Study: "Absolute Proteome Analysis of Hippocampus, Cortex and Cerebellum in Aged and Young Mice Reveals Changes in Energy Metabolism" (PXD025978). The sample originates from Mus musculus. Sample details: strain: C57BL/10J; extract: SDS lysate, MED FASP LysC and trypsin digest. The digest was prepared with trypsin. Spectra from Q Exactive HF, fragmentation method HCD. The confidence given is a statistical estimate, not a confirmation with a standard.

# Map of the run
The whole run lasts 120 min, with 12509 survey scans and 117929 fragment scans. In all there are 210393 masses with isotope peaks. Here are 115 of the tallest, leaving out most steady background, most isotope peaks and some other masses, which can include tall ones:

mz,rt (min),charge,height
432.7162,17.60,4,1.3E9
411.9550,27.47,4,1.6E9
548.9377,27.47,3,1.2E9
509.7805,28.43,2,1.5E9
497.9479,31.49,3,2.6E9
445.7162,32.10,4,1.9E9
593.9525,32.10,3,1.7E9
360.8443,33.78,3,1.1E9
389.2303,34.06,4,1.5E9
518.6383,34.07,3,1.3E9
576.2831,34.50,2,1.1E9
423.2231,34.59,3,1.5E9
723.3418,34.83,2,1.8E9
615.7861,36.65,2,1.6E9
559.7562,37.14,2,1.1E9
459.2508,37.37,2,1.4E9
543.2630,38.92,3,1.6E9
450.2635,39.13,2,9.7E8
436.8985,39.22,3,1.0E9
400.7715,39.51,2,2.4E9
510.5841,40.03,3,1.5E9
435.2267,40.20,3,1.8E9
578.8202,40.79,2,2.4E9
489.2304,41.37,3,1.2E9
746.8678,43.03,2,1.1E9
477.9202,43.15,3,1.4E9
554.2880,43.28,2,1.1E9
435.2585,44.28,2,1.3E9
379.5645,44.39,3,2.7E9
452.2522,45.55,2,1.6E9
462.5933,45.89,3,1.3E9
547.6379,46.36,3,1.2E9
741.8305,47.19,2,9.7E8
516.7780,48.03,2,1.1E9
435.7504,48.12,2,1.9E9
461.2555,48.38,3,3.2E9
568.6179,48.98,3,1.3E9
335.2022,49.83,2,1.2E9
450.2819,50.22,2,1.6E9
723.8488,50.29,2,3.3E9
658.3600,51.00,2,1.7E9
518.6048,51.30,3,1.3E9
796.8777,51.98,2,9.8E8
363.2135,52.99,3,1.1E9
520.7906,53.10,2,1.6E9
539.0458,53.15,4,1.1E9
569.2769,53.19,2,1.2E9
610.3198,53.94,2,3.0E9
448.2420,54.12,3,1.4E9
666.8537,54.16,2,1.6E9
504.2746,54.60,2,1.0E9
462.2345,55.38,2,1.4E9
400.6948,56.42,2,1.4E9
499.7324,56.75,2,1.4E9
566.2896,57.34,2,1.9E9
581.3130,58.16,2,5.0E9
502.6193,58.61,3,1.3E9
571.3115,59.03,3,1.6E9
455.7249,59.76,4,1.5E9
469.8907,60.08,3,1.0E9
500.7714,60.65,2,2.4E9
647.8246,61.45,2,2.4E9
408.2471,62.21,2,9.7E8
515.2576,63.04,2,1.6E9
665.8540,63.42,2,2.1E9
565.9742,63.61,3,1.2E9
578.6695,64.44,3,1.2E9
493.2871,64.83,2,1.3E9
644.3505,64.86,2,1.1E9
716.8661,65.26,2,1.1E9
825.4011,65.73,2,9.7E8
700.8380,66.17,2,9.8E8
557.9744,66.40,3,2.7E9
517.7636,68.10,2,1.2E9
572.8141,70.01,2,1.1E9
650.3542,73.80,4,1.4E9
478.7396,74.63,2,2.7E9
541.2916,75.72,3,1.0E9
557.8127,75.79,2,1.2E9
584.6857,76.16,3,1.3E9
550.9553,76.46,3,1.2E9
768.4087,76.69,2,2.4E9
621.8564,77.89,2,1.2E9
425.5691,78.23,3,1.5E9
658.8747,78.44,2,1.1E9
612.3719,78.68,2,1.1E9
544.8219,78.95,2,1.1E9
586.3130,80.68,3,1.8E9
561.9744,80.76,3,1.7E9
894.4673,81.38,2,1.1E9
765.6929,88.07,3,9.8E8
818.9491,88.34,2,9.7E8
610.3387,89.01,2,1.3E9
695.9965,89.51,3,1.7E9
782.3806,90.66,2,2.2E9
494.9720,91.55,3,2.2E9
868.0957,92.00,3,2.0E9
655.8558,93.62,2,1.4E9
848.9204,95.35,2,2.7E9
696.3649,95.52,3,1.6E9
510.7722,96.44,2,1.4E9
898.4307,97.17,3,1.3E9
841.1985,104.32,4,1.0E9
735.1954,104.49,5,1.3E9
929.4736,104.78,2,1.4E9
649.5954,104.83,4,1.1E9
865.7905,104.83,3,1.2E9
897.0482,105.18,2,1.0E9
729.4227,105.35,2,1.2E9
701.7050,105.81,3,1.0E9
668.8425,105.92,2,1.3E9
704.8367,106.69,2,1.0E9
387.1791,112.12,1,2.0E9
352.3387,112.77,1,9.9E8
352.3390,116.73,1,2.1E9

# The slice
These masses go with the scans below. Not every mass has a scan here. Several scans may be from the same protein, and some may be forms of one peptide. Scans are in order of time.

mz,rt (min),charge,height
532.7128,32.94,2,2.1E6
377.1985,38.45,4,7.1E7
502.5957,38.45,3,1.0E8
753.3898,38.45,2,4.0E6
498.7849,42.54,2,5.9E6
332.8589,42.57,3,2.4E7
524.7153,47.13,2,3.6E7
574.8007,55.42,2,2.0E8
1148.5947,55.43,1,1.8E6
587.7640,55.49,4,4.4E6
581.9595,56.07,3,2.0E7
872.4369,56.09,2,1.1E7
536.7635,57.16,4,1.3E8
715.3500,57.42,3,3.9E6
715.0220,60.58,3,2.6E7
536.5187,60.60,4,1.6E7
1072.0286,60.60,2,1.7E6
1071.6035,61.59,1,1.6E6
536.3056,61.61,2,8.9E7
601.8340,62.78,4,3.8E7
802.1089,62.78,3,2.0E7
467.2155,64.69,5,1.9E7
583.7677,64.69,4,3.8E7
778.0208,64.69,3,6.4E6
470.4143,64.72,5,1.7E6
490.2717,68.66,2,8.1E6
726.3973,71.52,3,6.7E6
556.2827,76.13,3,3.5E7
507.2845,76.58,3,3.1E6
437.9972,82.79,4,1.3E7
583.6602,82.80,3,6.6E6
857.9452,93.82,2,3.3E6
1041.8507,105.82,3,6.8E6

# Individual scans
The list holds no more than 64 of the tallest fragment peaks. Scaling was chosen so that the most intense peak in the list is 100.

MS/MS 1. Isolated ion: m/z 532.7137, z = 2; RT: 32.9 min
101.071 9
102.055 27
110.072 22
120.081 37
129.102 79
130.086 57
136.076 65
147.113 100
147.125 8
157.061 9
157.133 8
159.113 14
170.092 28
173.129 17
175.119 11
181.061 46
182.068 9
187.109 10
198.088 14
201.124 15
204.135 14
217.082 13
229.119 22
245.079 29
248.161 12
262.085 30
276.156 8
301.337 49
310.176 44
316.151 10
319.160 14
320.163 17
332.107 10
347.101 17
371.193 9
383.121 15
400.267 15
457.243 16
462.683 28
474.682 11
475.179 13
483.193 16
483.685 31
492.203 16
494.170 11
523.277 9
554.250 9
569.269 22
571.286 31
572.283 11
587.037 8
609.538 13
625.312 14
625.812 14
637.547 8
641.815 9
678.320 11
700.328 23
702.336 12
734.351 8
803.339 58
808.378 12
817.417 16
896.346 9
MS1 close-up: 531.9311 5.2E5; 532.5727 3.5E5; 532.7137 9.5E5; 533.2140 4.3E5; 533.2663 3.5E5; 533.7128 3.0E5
Top hit: NM[Oxidation]CENFYK
Match confidence: very high, 99%
Next best: none
Fragment matches:
147.113  y1
129.102  y1-H2O
136.076  immonium Y
803.339  y6
130.086  y1-NH3
310.176  y2
120.081  immonium F
571.286  y4
262.085  b2
102.055  immonium E
700.328  y5
347.101  int. CEN
457.243  y3
198.088  b2-CH4SO
494.170  int. CENF

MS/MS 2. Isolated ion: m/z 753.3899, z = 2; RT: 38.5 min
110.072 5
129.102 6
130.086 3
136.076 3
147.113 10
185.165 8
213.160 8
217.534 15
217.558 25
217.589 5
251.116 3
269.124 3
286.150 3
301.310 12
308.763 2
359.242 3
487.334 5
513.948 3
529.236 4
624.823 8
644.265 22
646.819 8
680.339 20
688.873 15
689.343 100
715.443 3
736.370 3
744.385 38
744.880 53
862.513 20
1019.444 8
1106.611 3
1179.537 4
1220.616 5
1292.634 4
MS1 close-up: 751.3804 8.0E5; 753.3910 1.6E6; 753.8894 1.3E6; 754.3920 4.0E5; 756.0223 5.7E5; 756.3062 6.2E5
Top hit: ERNEDFVEIARK
Match confidence: very high, 99%
Next best: none
Fragment matches:
744.880  prec-NH3++
744.385  prec-H2O++
644.265  b5
862.513  y7
680.339  b11++
688.873  y11++
147.113  y1
1019.444  b8
129.102  y1-H2O
1220.616  y10
487.334  y4
529.236  b4
269.124  b2-NH3
715.443  y6
130.086  y1-NH3
286.150  b2

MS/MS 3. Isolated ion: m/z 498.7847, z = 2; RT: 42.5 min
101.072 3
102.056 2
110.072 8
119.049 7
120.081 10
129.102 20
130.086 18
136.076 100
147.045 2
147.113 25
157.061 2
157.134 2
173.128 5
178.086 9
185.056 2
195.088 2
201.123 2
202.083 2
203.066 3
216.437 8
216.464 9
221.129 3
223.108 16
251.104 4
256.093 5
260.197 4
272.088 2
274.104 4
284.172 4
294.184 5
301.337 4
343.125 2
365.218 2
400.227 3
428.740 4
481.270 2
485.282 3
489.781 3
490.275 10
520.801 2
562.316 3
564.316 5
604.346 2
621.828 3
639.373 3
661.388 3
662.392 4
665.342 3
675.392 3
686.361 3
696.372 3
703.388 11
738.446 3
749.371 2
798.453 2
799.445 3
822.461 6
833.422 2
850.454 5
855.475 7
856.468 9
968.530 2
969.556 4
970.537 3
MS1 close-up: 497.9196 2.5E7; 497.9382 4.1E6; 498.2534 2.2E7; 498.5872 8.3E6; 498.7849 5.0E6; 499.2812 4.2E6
Top hit: QFRSIAFK
Match confidence: high, 90%
Next best: none
Fragment matches:
147.113  y1
129.102  y1-H2O
130.086  y1-NH3
703.388  b6
490.275  prec-NH3++
120.081  immonium F
822.461  a7
850.454  b7
294.184  y2
675.392  a6
686.361  b6-NH3
489.781  prec-H2O++
101.072  a1
365.218  y3

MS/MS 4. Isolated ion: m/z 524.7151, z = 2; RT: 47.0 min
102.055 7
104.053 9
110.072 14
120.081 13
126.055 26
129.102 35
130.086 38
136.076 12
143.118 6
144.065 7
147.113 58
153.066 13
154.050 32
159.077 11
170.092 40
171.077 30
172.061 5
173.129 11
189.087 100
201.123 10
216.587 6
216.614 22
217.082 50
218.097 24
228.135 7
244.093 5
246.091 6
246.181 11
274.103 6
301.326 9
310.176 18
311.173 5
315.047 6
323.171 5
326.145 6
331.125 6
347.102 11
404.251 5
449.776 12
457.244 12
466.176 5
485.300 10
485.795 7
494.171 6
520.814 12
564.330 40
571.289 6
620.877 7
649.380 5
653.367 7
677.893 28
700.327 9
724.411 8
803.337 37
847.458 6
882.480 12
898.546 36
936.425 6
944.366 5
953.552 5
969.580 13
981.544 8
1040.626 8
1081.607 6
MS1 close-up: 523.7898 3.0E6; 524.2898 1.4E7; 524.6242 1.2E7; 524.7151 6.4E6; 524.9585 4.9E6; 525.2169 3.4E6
Compared with scan 1, the neutral mass is about 16.00 Da lighter. The peaks in common include that scan's y1, y2, y3, y4, y5 and y6. Shifted by that mass: scan 1's b2 to 246.091.
Top hit: NMCENFYK
Match confidence: very high, 99%
Next best: none
Fragment matches:
147.113  y1
130.086  y1-NH3
803.337  y6
129.102  y1-H2O
218.097  a2
310.176  y2
120.081  immonium F
136.076  immonium Y
457.244  y3
347.102  int. CEN
104.053  immonium M
700.327  y5
102.055  immonium E
571.289  y4
246.091  b2
494.171  int. CENF
Apparently also in the isolation window: SEGGLSAAPARAVSAVK [z=3] - b2 217.082, y2 246.181, b3 274.103, b4 331.125, y4 404.251, y9 898.546, y10 969.580, y11 1040.626

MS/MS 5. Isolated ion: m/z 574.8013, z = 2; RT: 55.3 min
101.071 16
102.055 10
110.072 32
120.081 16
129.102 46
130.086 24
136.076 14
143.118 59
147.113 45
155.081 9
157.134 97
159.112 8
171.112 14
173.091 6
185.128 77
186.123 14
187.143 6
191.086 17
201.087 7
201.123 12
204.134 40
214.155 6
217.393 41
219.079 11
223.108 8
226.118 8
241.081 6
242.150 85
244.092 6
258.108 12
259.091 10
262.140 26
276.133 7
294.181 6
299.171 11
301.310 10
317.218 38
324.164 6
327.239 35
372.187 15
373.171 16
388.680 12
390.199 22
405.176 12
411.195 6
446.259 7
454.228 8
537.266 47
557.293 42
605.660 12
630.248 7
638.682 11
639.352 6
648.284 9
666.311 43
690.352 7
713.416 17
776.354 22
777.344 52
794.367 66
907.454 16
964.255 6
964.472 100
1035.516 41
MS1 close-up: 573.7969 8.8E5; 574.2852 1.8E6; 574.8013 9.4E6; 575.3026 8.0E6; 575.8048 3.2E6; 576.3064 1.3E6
Top hit: LAGIQEFQDK
Match confidence: very high, 99%
Next best: none
Fragment matches:
964.472  y8
157.134  a2
242.150  b3
185.128  b2
794.367  y6
143.118  int. GI-CO
777.344  y6-NH3
537.266  y4
129.102  y1-H2O
147.113  y1
666.311  y5
1035.516  y9
262.140  y2
130.086  y1-NH3
390.199  y3
776.354  y6-H2O
101.071  immonium Q
373.171  y3-NH3
120.081  immonium F
907.454  y7
372.187  y3-H2O
171.112  int. GI
388.680  y6-H2O++
258.108  int. QE
405.176  int. QEF
299.171  int. GIQ
102.055  immonium E
454.228  y7++
276.133  int. FQ
244.092  int. QD
214.155  a3

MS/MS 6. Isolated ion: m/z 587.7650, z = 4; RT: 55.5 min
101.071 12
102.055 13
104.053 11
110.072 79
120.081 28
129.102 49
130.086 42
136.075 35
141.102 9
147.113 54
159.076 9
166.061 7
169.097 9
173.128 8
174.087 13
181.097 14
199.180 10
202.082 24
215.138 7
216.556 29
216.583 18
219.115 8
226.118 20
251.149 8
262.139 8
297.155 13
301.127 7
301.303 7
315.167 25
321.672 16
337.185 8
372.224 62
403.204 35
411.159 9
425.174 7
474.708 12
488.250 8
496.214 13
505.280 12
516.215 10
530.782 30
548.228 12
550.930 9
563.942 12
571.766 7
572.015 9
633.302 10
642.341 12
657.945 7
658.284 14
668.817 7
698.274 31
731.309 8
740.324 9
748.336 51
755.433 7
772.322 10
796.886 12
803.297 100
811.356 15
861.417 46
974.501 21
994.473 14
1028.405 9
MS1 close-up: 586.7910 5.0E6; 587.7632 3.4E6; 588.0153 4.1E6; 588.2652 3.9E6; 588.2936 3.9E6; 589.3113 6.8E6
Top hit: ASEHASDIHM[Oxidation]VSFDYHQMVK
Match confidence: very high, 99%
Next best: none
Fragment matches:
110.072  immonium H
147.113  y1
129.102  y1-H2O
130.086  y1-NH3
403.204  y6++
136.075  immonium Y
698.274  b7
120.081  immonium F
321.672  y5++
811.356  b8
658.284  b17+++ isotope
496.214  b5
102.055  immonium E
505.280  y4
474.708  b9++
642.341  y5
548.228  b10++
101.071  immonium Q
104.053  immonium M
772.322  b14++
572.015  prec-CH4SO++++ isotope
550.930  y13+++
411.159  int. HASD
159.076  b2
488.250  y4-NH3
657.945  b17+++
425.174  b4
571.766  prec-CH4SO++++

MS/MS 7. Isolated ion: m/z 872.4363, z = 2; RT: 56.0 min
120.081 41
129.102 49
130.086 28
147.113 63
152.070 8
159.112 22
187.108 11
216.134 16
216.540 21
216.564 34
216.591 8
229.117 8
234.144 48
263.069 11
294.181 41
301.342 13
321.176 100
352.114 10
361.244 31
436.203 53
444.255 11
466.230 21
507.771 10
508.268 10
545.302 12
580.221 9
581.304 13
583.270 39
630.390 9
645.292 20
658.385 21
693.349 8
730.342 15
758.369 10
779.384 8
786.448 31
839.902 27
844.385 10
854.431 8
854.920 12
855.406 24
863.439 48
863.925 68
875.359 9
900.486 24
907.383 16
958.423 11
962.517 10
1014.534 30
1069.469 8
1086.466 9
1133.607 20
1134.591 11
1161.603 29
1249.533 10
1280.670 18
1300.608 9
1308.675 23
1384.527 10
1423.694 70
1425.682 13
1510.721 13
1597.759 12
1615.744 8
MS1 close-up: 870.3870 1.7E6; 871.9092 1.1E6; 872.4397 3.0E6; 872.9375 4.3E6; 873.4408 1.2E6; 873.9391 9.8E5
Top hit: SVTRTIQNNFFDSSK
Match confidence: very high, 99%
Next best: none
Fragment matches:
321.176  y3
1423.694  b12
863.925  prec-NH3++
147.113  y1
436.203  y4
129.102  y1-H2O
863.439  prec-H2O++
234.144  y2
120.081  immonium F
583.270  y5
786.448  b7
1014.534  b9
1161.603  b10
130.086  y1-NH3
900.486  b8
1308.675  b11
159.112  a2
658.385  b6
1133.607  a10
1280.670  a11
216.134  y2-H2O
730.342  y6
581.304  b10++
1510.721  b13
1597.759  b14
545.302  b5
187.108  b2
958.423  y8
444.255  b4
508.268  b9++ isotope
507.771  b9++
844.385  y7
630.390  a6
1300.608  y11
1086.466  y9
1069.469  y9-NH3
779.384  y13++

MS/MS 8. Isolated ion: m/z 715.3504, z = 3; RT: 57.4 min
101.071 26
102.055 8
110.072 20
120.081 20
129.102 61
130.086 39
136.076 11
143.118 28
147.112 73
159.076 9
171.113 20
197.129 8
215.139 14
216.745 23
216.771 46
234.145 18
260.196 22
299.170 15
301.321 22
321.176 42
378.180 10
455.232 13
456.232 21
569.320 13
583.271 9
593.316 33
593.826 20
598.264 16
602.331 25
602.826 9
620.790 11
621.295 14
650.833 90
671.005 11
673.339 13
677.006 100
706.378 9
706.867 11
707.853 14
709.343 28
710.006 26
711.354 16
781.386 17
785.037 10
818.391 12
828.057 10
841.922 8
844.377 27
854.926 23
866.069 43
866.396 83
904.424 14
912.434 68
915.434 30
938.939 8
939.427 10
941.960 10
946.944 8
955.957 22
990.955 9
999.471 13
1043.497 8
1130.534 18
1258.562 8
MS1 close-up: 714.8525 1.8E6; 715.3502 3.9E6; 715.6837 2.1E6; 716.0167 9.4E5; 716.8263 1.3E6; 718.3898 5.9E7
Against scan 7, the neutral mass is about 400.17 Da heavier. Recurring here: scan 7's y1, y2, y3, y5 and y7. Moved by the same mass, divided by the ion's charge: scan 7's b9++ to 707.853 (b13++ here), b10++ to 781.386 (b14++ here).
Top hit: DGARSVTRTIQN[Deamidated]NFFDSSK
Match confidence: high, 90%
Next best: none
Fragment matches:
677.006  y18+++
650.833  b12++
147.112  y1
912.434  b16++
129.102  y1-H2O
321.176  y3
130.086  y1-NH3
593.316  b11++
709.343  prec-H2O+++
844.377  y7
101.071  immonium Q
854.926  b15++
955.957  b17++
120.081  immonium F
234.145  y2
781.386  b14++
707.853  b13++
999.471  b18++
941.960  y16-H2O++
583.271  y5
990.955  b18-NH3++
946.944  b17-H2O++

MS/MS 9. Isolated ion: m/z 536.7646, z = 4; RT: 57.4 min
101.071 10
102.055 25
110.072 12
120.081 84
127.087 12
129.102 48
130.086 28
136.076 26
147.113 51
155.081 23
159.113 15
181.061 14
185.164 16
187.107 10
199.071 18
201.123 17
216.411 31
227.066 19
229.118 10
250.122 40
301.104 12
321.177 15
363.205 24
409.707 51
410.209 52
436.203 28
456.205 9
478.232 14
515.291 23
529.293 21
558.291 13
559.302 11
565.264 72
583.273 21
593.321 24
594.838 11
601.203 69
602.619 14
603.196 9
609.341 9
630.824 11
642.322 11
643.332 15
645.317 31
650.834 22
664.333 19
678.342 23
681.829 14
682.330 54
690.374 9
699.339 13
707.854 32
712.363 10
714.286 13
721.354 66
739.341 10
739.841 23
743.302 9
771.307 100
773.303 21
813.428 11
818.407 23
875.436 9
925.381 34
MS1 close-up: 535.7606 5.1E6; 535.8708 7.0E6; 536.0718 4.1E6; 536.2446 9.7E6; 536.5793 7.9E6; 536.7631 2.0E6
The same neutral mass as scan 8, in a different charge state and at about the same time. The peaks in common include that scan's b11++, b12++, b13++, y1, y3 and y5.
Top hit: DGARSVTRTIQN[Deamidated]NFFDSSK
Match confidence: high, 85%
Next best: DGARSVTRTIQNN[Deamidated]FFDSSK (very low, 5%)
Fragment matches (top candidate):
120.081  immonium F
565.264  y5-H2O
147.113  y1
129.102  y1-H2O
707.854  b13++
436.203  y4
130.086  y1-NH3
593.321  b11++
650.834  b12++
529.293  b10++
583.273  y5
321.177  y3
699.339  b13-NH3++
642.322  b12-NH3++
101.071  immonium Q

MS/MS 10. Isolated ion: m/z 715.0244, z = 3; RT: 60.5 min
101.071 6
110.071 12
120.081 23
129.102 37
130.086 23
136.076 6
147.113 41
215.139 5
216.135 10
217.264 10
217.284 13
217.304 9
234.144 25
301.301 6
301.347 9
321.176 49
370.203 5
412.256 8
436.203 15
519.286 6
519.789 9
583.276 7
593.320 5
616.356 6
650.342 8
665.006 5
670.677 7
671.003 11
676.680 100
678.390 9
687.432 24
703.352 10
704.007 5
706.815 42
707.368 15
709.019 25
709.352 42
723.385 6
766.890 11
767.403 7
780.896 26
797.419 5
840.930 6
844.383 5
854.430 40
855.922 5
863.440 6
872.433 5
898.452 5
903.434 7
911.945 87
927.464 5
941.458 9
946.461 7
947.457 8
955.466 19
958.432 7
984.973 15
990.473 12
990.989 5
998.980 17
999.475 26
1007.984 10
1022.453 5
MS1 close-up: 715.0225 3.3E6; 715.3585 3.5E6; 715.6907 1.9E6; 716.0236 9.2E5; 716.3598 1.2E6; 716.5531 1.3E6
Compared with scan 9, the neutral mass is about 0.98 Da lighter. Shared peaks include scan 9's b11++, y1, y3, y4 and y5. Shifted by that mass, divided by the ion's charge: scan 9's b12++ to 650.342, b13++ to 707.368.
Top hit: DGARSVTRTIQNNFFDSSK
Match confidence: very high, 99%
Next best: none
Fragment matches:
676.680  y18+++
911.945  b16++
321.176  y3
709.352  prec-NH3+++
147.113  y1
854.430  b15++
129.102  y1-H2O
780.896  b14++
999.475  b18++ isotope
709.019  prec-H2O+++
234.144  y2
130.086  y1-NH3
120.081  immonium F
955.466  b17++
998.980  b18++
707.368  b13++
436.203  y4
990.473  b18-NH3++
216.135  y2-H2O
650.342  b12++
946.461  b17-H2O++
903.434  b16-NH3++
958.432  y8
583.276  y5
863.440  y15-H2O++
101.071  immonium Q
927.464  b9-NH3
593.320  b11++
844.383  y7
215.139  int. TI
872.433  y15++

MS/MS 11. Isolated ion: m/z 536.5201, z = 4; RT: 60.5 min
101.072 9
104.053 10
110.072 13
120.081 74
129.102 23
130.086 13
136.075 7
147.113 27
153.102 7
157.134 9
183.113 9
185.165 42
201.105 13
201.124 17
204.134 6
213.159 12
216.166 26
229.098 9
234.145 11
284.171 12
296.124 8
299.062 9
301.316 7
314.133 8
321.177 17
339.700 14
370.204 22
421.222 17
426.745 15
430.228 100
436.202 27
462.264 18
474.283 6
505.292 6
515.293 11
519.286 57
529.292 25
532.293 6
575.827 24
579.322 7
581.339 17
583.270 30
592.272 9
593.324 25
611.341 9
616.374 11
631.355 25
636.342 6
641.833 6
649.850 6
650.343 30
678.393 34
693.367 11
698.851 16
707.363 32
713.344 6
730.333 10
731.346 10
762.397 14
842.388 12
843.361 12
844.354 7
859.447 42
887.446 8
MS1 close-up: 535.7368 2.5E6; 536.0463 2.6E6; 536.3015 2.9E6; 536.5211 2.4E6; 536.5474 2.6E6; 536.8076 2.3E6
Same neutral mass as scan 10, in a different charge state and at about the same time. Shared peaks include scan 10's b11++, b12++, b13++, y1, y2, y3, y4 and y5.
Top hit: DGARSVTRTIQNNFFDSSK
Match confidence: very high, 99%
Next best: none
Fragment matches:
120.081  immonium F
707.363  b13++
650.343  b12++
583.270  y5
147.113  y1
436.202  y4
529.292  b10++
593.324  b11++
129.102  y1-H2O
321.177  y3
698.851  b13-NH3++
130.086  y1-NH3
234.145  y2
101.072  immonium Q
641.833  b12-NH3++

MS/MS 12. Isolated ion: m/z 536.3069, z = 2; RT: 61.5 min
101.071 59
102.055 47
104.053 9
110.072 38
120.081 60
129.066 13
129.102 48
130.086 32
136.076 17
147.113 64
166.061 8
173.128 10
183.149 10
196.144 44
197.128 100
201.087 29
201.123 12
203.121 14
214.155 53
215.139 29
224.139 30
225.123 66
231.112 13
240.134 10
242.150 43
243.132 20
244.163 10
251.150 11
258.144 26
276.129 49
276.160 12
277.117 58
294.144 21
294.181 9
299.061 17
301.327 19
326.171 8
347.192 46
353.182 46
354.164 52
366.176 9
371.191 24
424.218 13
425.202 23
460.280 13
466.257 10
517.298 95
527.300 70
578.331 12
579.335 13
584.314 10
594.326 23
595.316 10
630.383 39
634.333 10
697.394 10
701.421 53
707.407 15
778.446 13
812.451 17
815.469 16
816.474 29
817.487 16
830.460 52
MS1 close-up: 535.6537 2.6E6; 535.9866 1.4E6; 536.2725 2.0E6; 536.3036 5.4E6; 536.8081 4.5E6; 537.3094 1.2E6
Top hit: QLEALGLAEK
Match confidence: very high, 99%
Next best: none
Fragment matches:
517.298  y5
527.300  prec-H2O++
225.123  b2-NH3
147.113  y1
101.071  a1
701.421  y7
214.155  a2
830.460  y8
354.164  b3-NH3
129.102  y1-H2O
102.055  immonium E
347.192  y3
353.182  b3-H2O
242.150  b2
630.383  y6
130.086  y1-NH3
224.139  b2-H2O
215.139  int. LE-CO
201.087  int. EA
258.144  y2-H2O
371.191  b3
425.202  b4-NH3
594.326  b6-H2O
243.132  int. LE
812.451  y8-H2O
707.407  b7-H2O
460.280  y4
424.218  b4-H2O
778.446  b8-H2O

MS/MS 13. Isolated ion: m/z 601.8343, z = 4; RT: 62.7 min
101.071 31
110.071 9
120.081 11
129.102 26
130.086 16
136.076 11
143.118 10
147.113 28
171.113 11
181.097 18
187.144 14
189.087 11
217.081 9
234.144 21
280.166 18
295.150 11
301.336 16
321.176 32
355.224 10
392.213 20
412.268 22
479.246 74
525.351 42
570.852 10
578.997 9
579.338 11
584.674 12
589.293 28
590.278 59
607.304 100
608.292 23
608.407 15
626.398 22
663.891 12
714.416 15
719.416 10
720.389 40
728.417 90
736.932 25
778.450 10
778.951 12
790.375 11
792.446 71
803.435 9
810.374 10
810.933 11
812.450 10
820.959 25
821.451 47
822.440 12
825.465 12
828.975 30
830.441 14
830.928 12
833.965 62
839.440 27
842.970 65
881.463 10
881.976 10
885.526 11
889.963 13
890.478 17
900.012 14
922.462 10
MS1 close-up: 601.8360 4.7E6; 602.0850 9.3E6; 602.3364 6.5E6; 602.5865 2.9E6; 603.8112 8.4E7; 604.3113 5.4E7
Top hit: ARALLTTGSLRVSEQTLQSASSK
Match confidence: very high, 99%
Next best: none
Fragment matches:
607.304  y6
728.417  b14++
479.246  y5
792.446  b15++
842.970  b16++
833.965  b16-H2O++
590.278  y6-NH3
525.351  b5
720.389  y7
321.176  y3
101.071  immonium Q
147.113  y1
589.293  y6-H2O
839.440  y16++
129.102  y1-H2O
412.268  b4
626.398  b6
234.144  y2
392.213  y4
130.086  y1-NH3
830.441  y16-H2O++
889.963  y17++
663.891  b13++
830.928  y16-NH3++
189.087  int. SE-CO
295.150  y6-H2O++
810.933  y15++
719.416  b14-H2O++
355.224  b7-H2O++
570.852  b11++
217.081  int. SE

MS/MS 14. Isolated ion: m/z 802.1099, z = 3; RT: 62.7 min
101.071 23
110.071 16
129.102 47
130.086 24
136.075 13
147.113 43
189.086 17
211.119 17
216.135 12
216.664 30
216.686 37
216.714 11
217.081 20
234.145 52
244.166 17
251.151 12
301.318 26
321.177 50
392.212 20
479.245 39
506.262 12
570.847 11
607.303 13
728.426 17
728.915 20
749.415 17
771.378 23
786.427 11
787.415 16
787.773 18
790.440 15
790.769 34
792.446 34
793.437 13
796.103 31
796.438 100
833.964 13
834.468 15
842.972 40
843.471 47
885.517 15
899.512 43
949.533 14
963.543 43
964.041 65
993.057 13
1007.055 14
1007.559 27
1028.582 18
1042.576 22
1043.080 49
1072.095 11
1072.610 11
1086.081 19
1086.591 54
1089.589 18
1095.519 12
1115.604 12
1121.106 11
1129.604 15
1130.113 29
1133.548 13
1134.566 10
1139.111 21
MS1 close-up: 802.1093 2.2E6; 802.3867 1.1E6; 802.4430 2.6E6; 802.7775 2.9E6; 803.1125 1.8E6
Same neutral mass as scan 13, at another charge and at about the same time. Recurring here: scan 13's b15++, b16++, y1, y2, y3, y4, y5 and y6.
Top hit: ARALLTTGSLRVSEQTLQSASSK
Match confidence: high, 90%
Next best: none
Fragment matches:
796.438  prec-NH3+++
964.041  b18++ isotope
234.145  y2
321.177  y3
1043.080  b20++ isotope
129.102  y1-H2O
843.471  b16++ isotope
147.113  y1
899.512  b17++
963.543  b18++
842.972  b16++
479.245  y5
792.446  b15++
796.103  prec-H2O+++
1130.113  b22++ isotope
1007.559  b19++ isotope
130.086  y1-NH3
101.071  immonium Q
1042.576  b20++
392.212  y4
217.081  int. SE
1086.081  b21++
189.086  int. SE-CO
211.119  b2-NH3
728.426  b14++
834.468  b16-NH3++
1129.604  b22++
1007.055  b19++
607.303  y6
833.964  b16-H2O++
216.135  y2-H2O
570.847  b11++
1121.106  b22-NH3++

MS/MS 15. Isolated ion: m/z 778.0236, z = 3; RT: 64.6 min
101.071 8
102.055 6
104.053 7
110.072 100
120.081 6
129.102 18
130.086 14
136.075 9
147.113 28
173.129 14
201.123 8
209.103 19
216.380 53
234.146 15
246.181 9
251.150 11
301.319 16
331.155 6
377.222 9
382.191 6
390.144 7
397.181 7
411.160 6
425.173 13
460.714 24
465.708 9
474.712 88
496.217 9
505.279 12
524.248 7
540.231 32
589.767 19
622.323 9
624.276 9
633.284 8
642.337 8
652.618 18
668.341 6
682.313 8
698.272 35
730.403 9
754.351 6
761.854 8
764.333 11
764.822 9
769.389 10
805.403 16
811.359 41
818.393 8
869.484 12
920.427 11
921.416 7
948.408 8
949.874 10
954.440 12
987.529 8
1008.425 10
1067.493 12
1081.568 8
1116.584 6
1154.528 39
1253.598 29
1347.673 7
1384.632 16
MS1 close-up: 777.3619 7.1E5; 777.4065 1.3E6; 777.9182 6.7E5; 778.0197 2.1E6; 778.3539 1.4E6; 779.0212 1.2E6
Relative to scan 6, the neutral mass is about 15.98 Da lighter. The peaks in common include that scan's b4, b5, b7, b8, b9++, y1, y4 and y5. Moved by the same mass, divided by the ion's charge: scan 6's b10++ to 540.231, b14++ to 764.333.
Top hit: ASEHASDIHMVSFDYHQMVK
Match confidence: very high, 99%
Next best: none
Fragment matches:
110.072  immonium H
474.712  b9++
811.359  b8
1154.528  y9
698.272  b7
540.231  b10++
1253.598  y10
147.113  y1
460.714  y7++
209.103  int. HA
589.767  b11++
129.102  y1-H2O
805.403  y6
1384.632  y11
130.086  y1-NH3
425.173  b4
1067.493  y8
954.440  y16++
505.279  y4
251.150  int. IH
764.333  b14++
920.427  y7
496.217  b5
624.276  b12-H2O++
465.708  b9-H2O++
377.222  y3
246.181  y2
136.075  immonium Y
633.284  b12++
948.408  b9
682.313  y17+++
642.337  y5
101.071  immonium Q
397.181  b8-H2O++
104.053  immonium M
120.081  immonium F
382.191  int. IHM
102.055  immonium E
411.160  int. HASD

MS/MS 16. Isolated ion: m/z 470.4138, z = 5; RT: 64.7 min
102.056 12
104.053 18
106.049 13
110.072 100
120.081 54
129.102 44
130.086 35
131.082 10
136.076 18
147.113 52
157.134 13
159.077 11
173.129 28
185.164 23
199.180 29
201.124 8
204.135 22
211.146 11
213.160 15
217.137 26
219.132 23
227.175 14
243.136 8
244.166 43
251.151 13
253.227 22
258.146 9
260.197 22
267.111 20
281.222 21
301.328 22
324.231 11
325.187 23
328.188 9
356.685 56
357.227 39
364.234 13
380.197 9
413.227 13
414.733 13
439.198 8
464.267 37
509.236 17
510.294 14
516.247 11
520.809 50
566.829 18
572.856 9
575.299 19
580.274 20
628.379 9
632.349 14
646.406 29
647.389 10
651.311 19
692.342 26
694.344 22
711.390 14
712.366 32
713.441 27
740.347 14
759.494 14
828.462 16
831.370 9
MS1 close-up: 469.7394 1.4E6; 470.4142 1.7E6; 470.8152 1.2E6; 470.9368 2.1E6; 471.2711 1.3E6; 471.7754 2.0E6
Top hit: ASEHASDIHM[Oxidation]VSFDYHQMVK
Match confidence: very low, 30%
Next best: ASEHASDIHMVSFDYHQM[Oxidation]VK (very low, 25%)
Fragment matches (top candidate):
110.072  immonium H
120.081  immonium F
147.113  y1
129.102  y1-H2O
130.086  y1-NH3
136.076  immonium Y
104.053  immonium M
102.056  immonium E
159.077  b2
131.082  a2
Apparently also in the isolation window: HEIEAAIVRIMK [z=3] - b2 267.111, b4 509.236, b5 580.274, y5 646.406, b6 651.311, y6 759.494

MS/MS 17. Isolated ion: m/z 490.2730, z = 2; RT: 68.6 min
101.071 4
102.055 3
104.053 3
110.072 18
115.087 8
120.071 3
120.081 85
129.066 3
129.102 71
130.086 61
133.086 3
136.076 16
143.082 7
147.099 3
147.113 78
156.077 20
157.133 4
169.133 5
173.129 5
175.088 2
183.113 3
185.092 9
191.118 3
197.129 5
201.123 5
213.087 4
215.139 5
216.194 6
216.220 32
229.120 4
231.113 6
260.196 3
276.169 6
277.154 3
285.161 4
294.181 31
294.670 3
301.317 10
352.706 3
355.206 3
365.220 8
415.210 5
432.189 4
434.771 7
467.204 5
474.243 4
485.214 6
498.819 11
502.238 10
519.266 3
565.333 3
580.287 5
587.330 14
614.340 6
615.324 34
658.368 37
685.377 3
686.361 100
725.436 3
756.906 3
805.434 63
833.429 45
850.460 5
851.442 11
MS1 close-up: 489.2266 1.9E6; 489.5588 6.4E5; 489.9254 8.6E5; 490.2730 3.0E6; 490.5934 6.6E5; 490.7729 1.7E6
Against scan 3, the neutral mass is about 17.02 Da lighter. The peaks in common include scan 3's y1, y2 and y3. Shifted by that mass: that scan's b6 to 686.361, b7 to 833.429.
Top hit: [Gln->pyro-Glu]-QFRSIAFK
Match confidence: very high, 98%
Next best: none
Fragment matches:
686.361  b6
120.081  immonium F
147.113  y1
129.102  y1-H2O
805.434  a7
130.086  y1-NH3
833.429  b7
658.368  a6
615.324  b5
294.181  y2
587.330  a5
502.238  b4
365.220  y3
276.169  y2-H2O
485.214  b4-NH3
231.113  a2
201.123  int. SI
173.129  int. SI-CO
415.210  b3
101.071  immonium Q
474.243  a4
277.154  y2-NH3
565.333  y5
352.706  y6-NH3++
183.113  int. SI-H2O

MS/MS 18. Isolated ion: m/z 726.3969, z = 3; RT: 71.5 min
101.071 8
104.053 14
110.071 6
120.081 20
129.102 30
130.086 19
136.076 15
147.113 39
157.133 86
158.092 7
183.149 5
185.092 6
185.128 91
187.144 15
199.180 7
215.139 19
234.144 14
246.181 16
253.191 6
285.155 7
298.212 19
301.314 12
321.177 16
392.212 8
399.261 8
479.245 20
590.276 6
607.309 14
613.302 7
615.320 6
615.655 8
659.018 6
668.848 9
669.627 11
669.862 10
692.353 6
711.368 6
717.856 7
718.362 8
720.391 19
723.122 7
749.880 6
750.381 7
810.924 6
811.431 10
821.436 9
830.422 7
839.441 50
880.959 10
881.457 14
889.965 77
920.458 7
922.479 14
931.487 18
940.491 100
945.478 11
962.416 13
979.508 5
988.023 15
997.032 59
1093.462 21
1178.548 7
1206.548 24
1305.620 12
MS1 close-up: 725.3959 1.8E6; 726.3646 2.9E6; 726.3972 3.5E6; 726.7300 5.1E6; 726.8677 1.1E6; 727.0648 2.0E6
Compared with scan 14, this peptide measures about 227.14 Da lighter. The peaks in common include that scan's y1, y2, y3, y4, y5 and y6.
Top hit: ALLTTGSLRVSEQTLQSASSK
Match confidence: very high, 99%
Next best: none
Fragment matches:
940.491  y18++
185.128  b2
157.133  a2
889.965  y17++
997.032  y19++
839.441  y16++
147.113  y1
129.102  y1-H2O
479.245  y5
720.391  y7
130.086  y1-NH3
215.139  int. LT
298.212  b3
931.487  y9-H2O
321.177  y3
187.144  int. LT-CO
988.023  y19-H2O++
607.309  y6
234.144  y2
881.457  y17-NH3++
880.959  y17-H2O++
811.431  y15++ isotope
821.436  y8
392.212  y4
399.261  b4
101.071  immonium Q
810.924  y15++
590.276  y6-NH3

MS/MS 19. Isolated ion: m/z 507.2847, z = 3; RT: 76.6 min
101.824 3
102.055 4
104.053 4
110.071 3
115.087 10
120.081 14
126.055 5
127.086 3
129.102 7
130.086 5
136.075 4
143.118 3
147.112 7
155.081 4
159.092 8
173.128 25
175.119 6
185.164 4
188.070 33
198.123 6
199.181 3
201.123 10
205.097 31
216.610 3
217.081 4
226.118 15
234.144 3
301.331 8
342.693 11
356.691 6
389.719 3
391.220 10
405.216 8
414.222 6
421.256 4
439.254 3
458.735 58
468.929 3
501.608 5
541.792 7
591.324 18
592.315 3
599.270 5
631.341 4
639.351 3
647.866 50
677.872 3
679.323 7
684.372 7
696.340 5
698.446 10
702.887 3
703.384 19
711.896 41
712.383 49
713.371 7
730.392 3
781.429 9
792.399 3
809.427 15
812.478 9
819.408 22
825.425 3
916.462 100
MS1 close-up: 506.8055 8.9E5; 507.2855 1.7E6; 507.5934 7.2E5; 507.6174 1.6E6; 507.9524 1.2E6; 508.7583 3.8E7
Top hit: PQLVTRFQEVFR
Match confidence: very high, 99%
Next best: none
Fragment matches:
647.866  y10++
711.896  y11++
703.384  y11-NH3++
591.324  y9++
226.118  b2
120.081  immonium F
541.792  y8++
198.123  a2
175.119  y1
501.608  prec-NH3+++
421.256  y3
102.055  immonium E
825.425  y6
702.887  y11-H2O++
639.351  y10-NH3++

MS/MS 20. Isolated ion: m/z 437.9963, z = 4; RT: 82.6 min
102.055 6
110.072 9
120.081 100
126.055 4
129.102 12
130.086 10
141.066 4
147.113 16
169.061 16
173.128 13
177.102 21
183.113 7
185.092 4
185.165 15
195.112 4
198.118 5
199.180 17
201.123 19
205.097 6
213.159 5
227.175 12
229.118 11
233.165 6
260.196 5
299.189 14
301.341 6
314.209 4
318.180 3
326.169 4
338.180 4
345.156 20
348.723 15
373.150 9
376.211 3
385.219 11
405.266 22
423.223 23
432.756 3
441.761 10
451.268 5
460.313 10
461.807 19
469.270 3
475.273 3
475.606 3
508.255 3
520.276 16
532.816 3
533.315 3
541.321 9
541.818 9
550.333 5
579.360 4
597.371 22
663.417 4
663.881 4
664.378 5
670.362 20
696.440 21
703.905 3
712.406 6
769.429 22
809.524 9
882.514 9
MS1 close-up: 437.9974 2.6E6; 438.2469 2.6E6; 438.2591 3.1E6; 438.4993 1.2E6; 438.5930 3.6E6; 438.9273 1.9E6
Top hit: LDPPPFSLIVETRHK
Match confidence: very high, 99%
Next best: none
Fragment matches:
120.081  immonium F
423.223  b4
769.429  y6
670.362  y5
201.123  a2
199.180  int. LI-CO
520.276  b5
147.113  y1
185.165  int. IV-CO
227.175  int. LI
129.102  y1-H2O
229.118  b2
385.219  y6++
441.761  y7++
130.086  y1-NH3
541.818  y9++
110.072  immonium H
882.514  y7
541.321  y4
102.055  immonium E
712.406  y12++
213.159  int. IV
664.378  y11++ isotope
326.169  b3
314.209  int. SLI
663.881  y11++
195.112  int. PP
533.315  y9-H2O++ isotope
432.756  y7-H2O++
376.211  y6-H2O++
475.606  y12+++ isotope
475.273  y12+++
532.816  y9-H2O++
Apparently also in the isolation window: EGGFLLVHTVLK [z=3] - y2 260.196, y4 460.313, y5 597.371, y6 696.440, y7 809.524

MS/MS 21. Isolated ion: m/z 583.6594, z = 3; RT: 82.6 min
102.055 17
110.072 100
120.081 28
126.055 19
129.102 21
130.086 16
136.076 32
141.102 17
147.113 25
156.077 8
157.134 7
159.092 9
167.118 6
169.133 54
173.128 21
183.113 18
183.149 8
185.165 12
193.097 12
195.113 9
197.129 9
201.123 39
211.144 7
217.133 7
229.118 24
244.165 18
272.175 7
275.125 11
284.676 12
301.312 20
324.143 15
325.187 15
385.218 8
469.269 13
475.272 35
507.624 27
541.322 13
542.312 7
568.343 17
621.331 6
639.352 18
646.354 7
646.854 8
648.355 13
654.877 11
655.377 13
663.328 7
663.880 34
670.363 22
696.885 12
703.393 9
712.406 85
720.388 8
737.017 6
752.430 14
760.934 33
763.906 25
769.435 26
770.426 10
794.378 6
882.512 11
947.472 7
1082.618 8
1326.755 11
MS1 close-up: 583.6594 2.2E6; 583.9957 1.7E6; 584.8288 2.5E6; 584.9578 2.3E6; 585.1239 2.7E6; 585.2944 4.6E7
Same neutral mass as scan 20, in a different charge state and at about the same time. Shared peaks include scan 20's y4, y5, y6, y6++, y7, y11++, y12++ and y12+++.
Top hit: LDPPPFSLIVETRHK
Match confidence: very high, 99%
Next best: none
Fragment matches:
110.072  immonium H
712.406  y12++
201.123  a2
475.272  y12+++
663.880  y11++
760.934  y13++
120.081  immonium F
507.624  y13+++
769.435  y6
147.113  y1
229.118  b2
670.363  y5
129.102  y1-H2O
639.352  int. PPPFSL
102.055  immonium E
130.086  y1-NH3
655.377  int. PPFSLI
541.322  y4
882.512  y7
654.877  y11-H2O++
1326.755  y11
195.113  int. PP
703.393  y12-H2O++
385.218  y6++
167.118  int. PP-CO

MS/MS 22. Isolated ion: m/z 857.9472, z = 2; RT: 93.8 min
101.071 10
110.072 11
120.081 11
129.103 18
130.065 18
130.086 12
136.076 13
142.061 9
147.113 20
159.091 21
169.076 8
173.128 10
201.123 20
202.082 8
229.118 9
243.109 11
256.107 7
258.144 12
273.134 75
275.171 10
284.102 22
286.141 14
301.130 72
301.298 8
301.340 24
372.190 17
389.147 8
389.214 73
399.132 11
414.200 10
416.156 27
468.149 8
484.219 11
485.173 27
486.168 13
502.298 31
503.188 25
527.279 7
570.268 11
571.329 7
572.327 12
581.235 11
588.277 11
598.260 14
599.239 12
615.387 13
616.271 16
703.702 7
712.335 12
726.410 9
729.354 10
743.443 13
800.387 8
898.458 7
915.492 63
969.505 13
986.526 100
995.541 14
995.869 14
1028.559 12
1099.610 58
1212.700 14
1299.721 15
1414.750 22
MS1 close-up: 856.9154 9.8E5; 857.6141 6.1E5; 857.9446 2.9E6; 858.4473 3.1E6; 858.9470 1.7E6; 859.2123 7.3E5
Top hit: NWDSLIAGDQLINQK
Match confidence: high, 90%
Next best: none
Fragment matches:
986.526  y9
273.134  a2
389.214  y3
301.130  b2
915.492  y8
1099.610  y10
502.298  y4
416.156  b3
485.173  b4-H2O
503.188  b4
1414.750  y13
284.102  b2-NH3
159.091  immonium W
147.113  y1
201.123  int. SL
129.103  y1-H2O
372.190  y3-NH3
616.271  b5
1299.721  y12
1212.700  y11
598.260  b5-H2O
615.387  y5
486.168  b4-NH3
743.443  y6
969.505  y9-NH3
130.086  y1-NH3
712.335  b6-NH3
599.239  b5-NH3
258.144  y2-NH3
399.132  b3-NH3
588.277  a5
243.109  int. NQ
173.128  int. SL-CO
101.071  immonium Q
414.200  int. GDQL
275.171  y2
729.354  b6
726.410  y6-NH3
800.387  b7
389.147  int. WDS
898.458  y8-NH3

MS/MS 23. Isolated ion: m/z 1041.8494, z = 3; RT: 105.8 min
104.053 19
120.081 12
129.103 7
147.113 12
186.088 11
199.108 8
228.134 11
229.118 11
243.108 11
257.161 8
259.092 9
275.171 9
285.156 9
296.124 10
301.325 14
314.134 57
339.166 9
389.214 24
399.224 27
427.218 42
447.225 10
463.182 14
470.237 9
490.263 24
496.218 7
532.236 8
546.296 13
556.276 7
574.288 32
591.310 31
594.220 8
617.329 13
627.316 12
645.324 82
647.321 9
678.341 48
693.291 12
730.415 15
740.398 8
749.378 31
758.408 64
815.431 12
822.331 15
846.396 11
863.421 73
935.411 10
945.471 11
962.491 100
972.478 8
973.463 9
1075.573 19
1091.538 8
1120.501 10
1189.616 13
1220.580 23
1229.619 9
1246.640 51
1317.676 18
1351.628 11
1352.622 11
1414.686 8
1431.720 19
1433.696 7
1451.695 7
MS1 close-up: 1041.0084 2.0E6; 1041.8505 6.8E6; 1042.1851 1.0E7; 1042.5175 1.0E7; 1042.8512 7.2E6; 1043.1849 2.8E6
Top hit: PTDIFAIGFEEMVELNAGNIVNASTTNQK
Match confidence: very high, 98%
Next best: none
Fragment matches:
962.491  b9
645.324  b6
863.421  y8
758.408  b7
314.134  b3
1246.640  y12
678.341  y6
427.218  b4
574.288  b5
591.310  y5
749.378  y7
399.224  a4
490.263  y4
389.214  y3
1220.580  b11
1075.573  y10
1431.720  y14
104.053  immonium M
1317.676  y13
730.415  a7
463.182  int. GFEE
1189.616  y11
546.296  a5
617.329  a6
815.431  b8
627.316  b6-H2O
147.113  y1
120.081  immonium F
1352.622  b12 isotope
846.396  y8-NH3
243.108  int. NQ
228.134  int. LN
186.088  int. NA
229.118  int. DI
945.471  y9-NH3
1351.628  b12
296.124  b3-H2O
447.225  int. DIFA
1229.619  y12-NH3
259.092  int. EE
275.171  y2
285.156  int. GNI
199.108  b2
1091.538  b10
740.398  b7-H2O
1414.686  y14-NH3
257.161  y2-H2O
129.103  y1-H2O
556.276  b5-H2O

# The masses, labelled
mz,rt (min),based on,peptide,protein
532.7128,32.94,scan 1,NM[Oxidation]CENFYK,Synj1
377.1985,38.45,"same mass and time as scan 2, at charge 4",ERNEDFVEIARK,Synj1
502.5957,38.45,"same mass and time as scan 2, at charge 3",ERNEDFVEIARK,Synj1
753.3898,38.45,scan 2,ERNEDFVEIARK,Synj1
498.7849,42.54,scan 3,QFRSIAFK,Synj1
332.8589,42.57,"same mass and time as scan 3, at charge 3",QFRSIAFK,Synj1
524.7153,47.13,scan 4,NMCENFYK,Synj1
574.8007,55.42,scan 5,LAGIQEFQDK,Synj1
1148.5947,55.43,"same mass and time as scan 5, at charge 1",LAGIQEFQDK,Synj1
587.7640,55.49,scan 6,ASEHASDIHM[Oxidation]VSFDYHQMVK,Synj1
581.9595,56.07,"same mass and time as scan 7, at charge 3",SVTRTIQNNFFDSSK,Synj1
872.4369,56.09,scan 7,SVTRTIQNNFFDSSK,Synj1
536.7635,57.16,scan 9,DGARSVTRTIQN[Deamidated]NFFDSSK (site uncertain),Synj1
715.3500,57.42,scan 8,DGARSVTRTIQN[Deamidated]NFFDSSK,Synj1
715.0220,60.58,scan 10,DGARSVTRTIQNNFFDSSK,Synj1
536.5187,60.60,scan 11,DGARSVTRTIQNNFFDSSK,Synj1
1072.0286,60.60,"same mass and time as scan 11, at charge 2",DGARSVTRTIQNNFFDSSK,Synj1
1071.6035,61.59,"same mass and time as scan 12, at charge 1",QLEALGLAEK,Synj1
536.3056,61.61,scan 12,QLEALGLAEK,Synj1
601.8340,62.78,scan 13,ARALLTTGSLRVSEQTLQSASSK,Synj1
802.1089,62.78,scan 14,ARALLTTGSLRVSEQTLQSASSK,Synj1
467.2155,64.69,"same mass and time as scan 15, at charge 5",ASEHASDIHMVSFDYHQMVK,Synj1
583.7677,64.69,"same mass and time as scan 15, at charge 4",ASEHASDIHMVSFDYHQMVK,Synj1
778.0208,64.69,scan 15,ASEHASDIHMVSFDYHQMVK,Synj1
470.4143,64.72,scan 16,ASEHASDIHM[Oxidation]VSFDYHQMVK (only a guess),"Synj1, if the peptide is right"
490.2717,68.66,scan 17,[Gln->pyro-Glu]-QFRSIAFK,Synj1
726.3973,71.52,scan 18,ALLTTGSLRVSEQTLQSASSK,Synj1
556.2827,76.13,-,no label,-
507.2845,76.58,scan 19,PQLVTRFQEVFR,Synj1
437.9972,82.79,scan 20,LDPPPFSLIVETRHK,Synj1
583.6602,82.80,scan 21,LDPPPFSLIVETRHK,Synj1
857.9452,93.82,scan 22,NWDSLIAGDQLINQK,Synj1
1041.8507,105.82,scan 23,PTDIFAIGFEEMVELNAGNIVNASTTNQK,Synj1

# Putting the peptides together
- Scans 1, 2, 3, 4, 5, 6, 7, 8, 9, 10, 11, 12, 13, 14, 15, 17, 18, 19, 20, 21, 22 and 23: 14 peptides of Synaptojanin-1 (Synj1, Q8CHC4). These scans cover residues 13-27, 321-340, 405-426, 454-472, 493-515, 519-526, 547-554, 568-577, 581-609, 699-710 and 750-764 of its 1574 residues. Scan 16 may belong here too.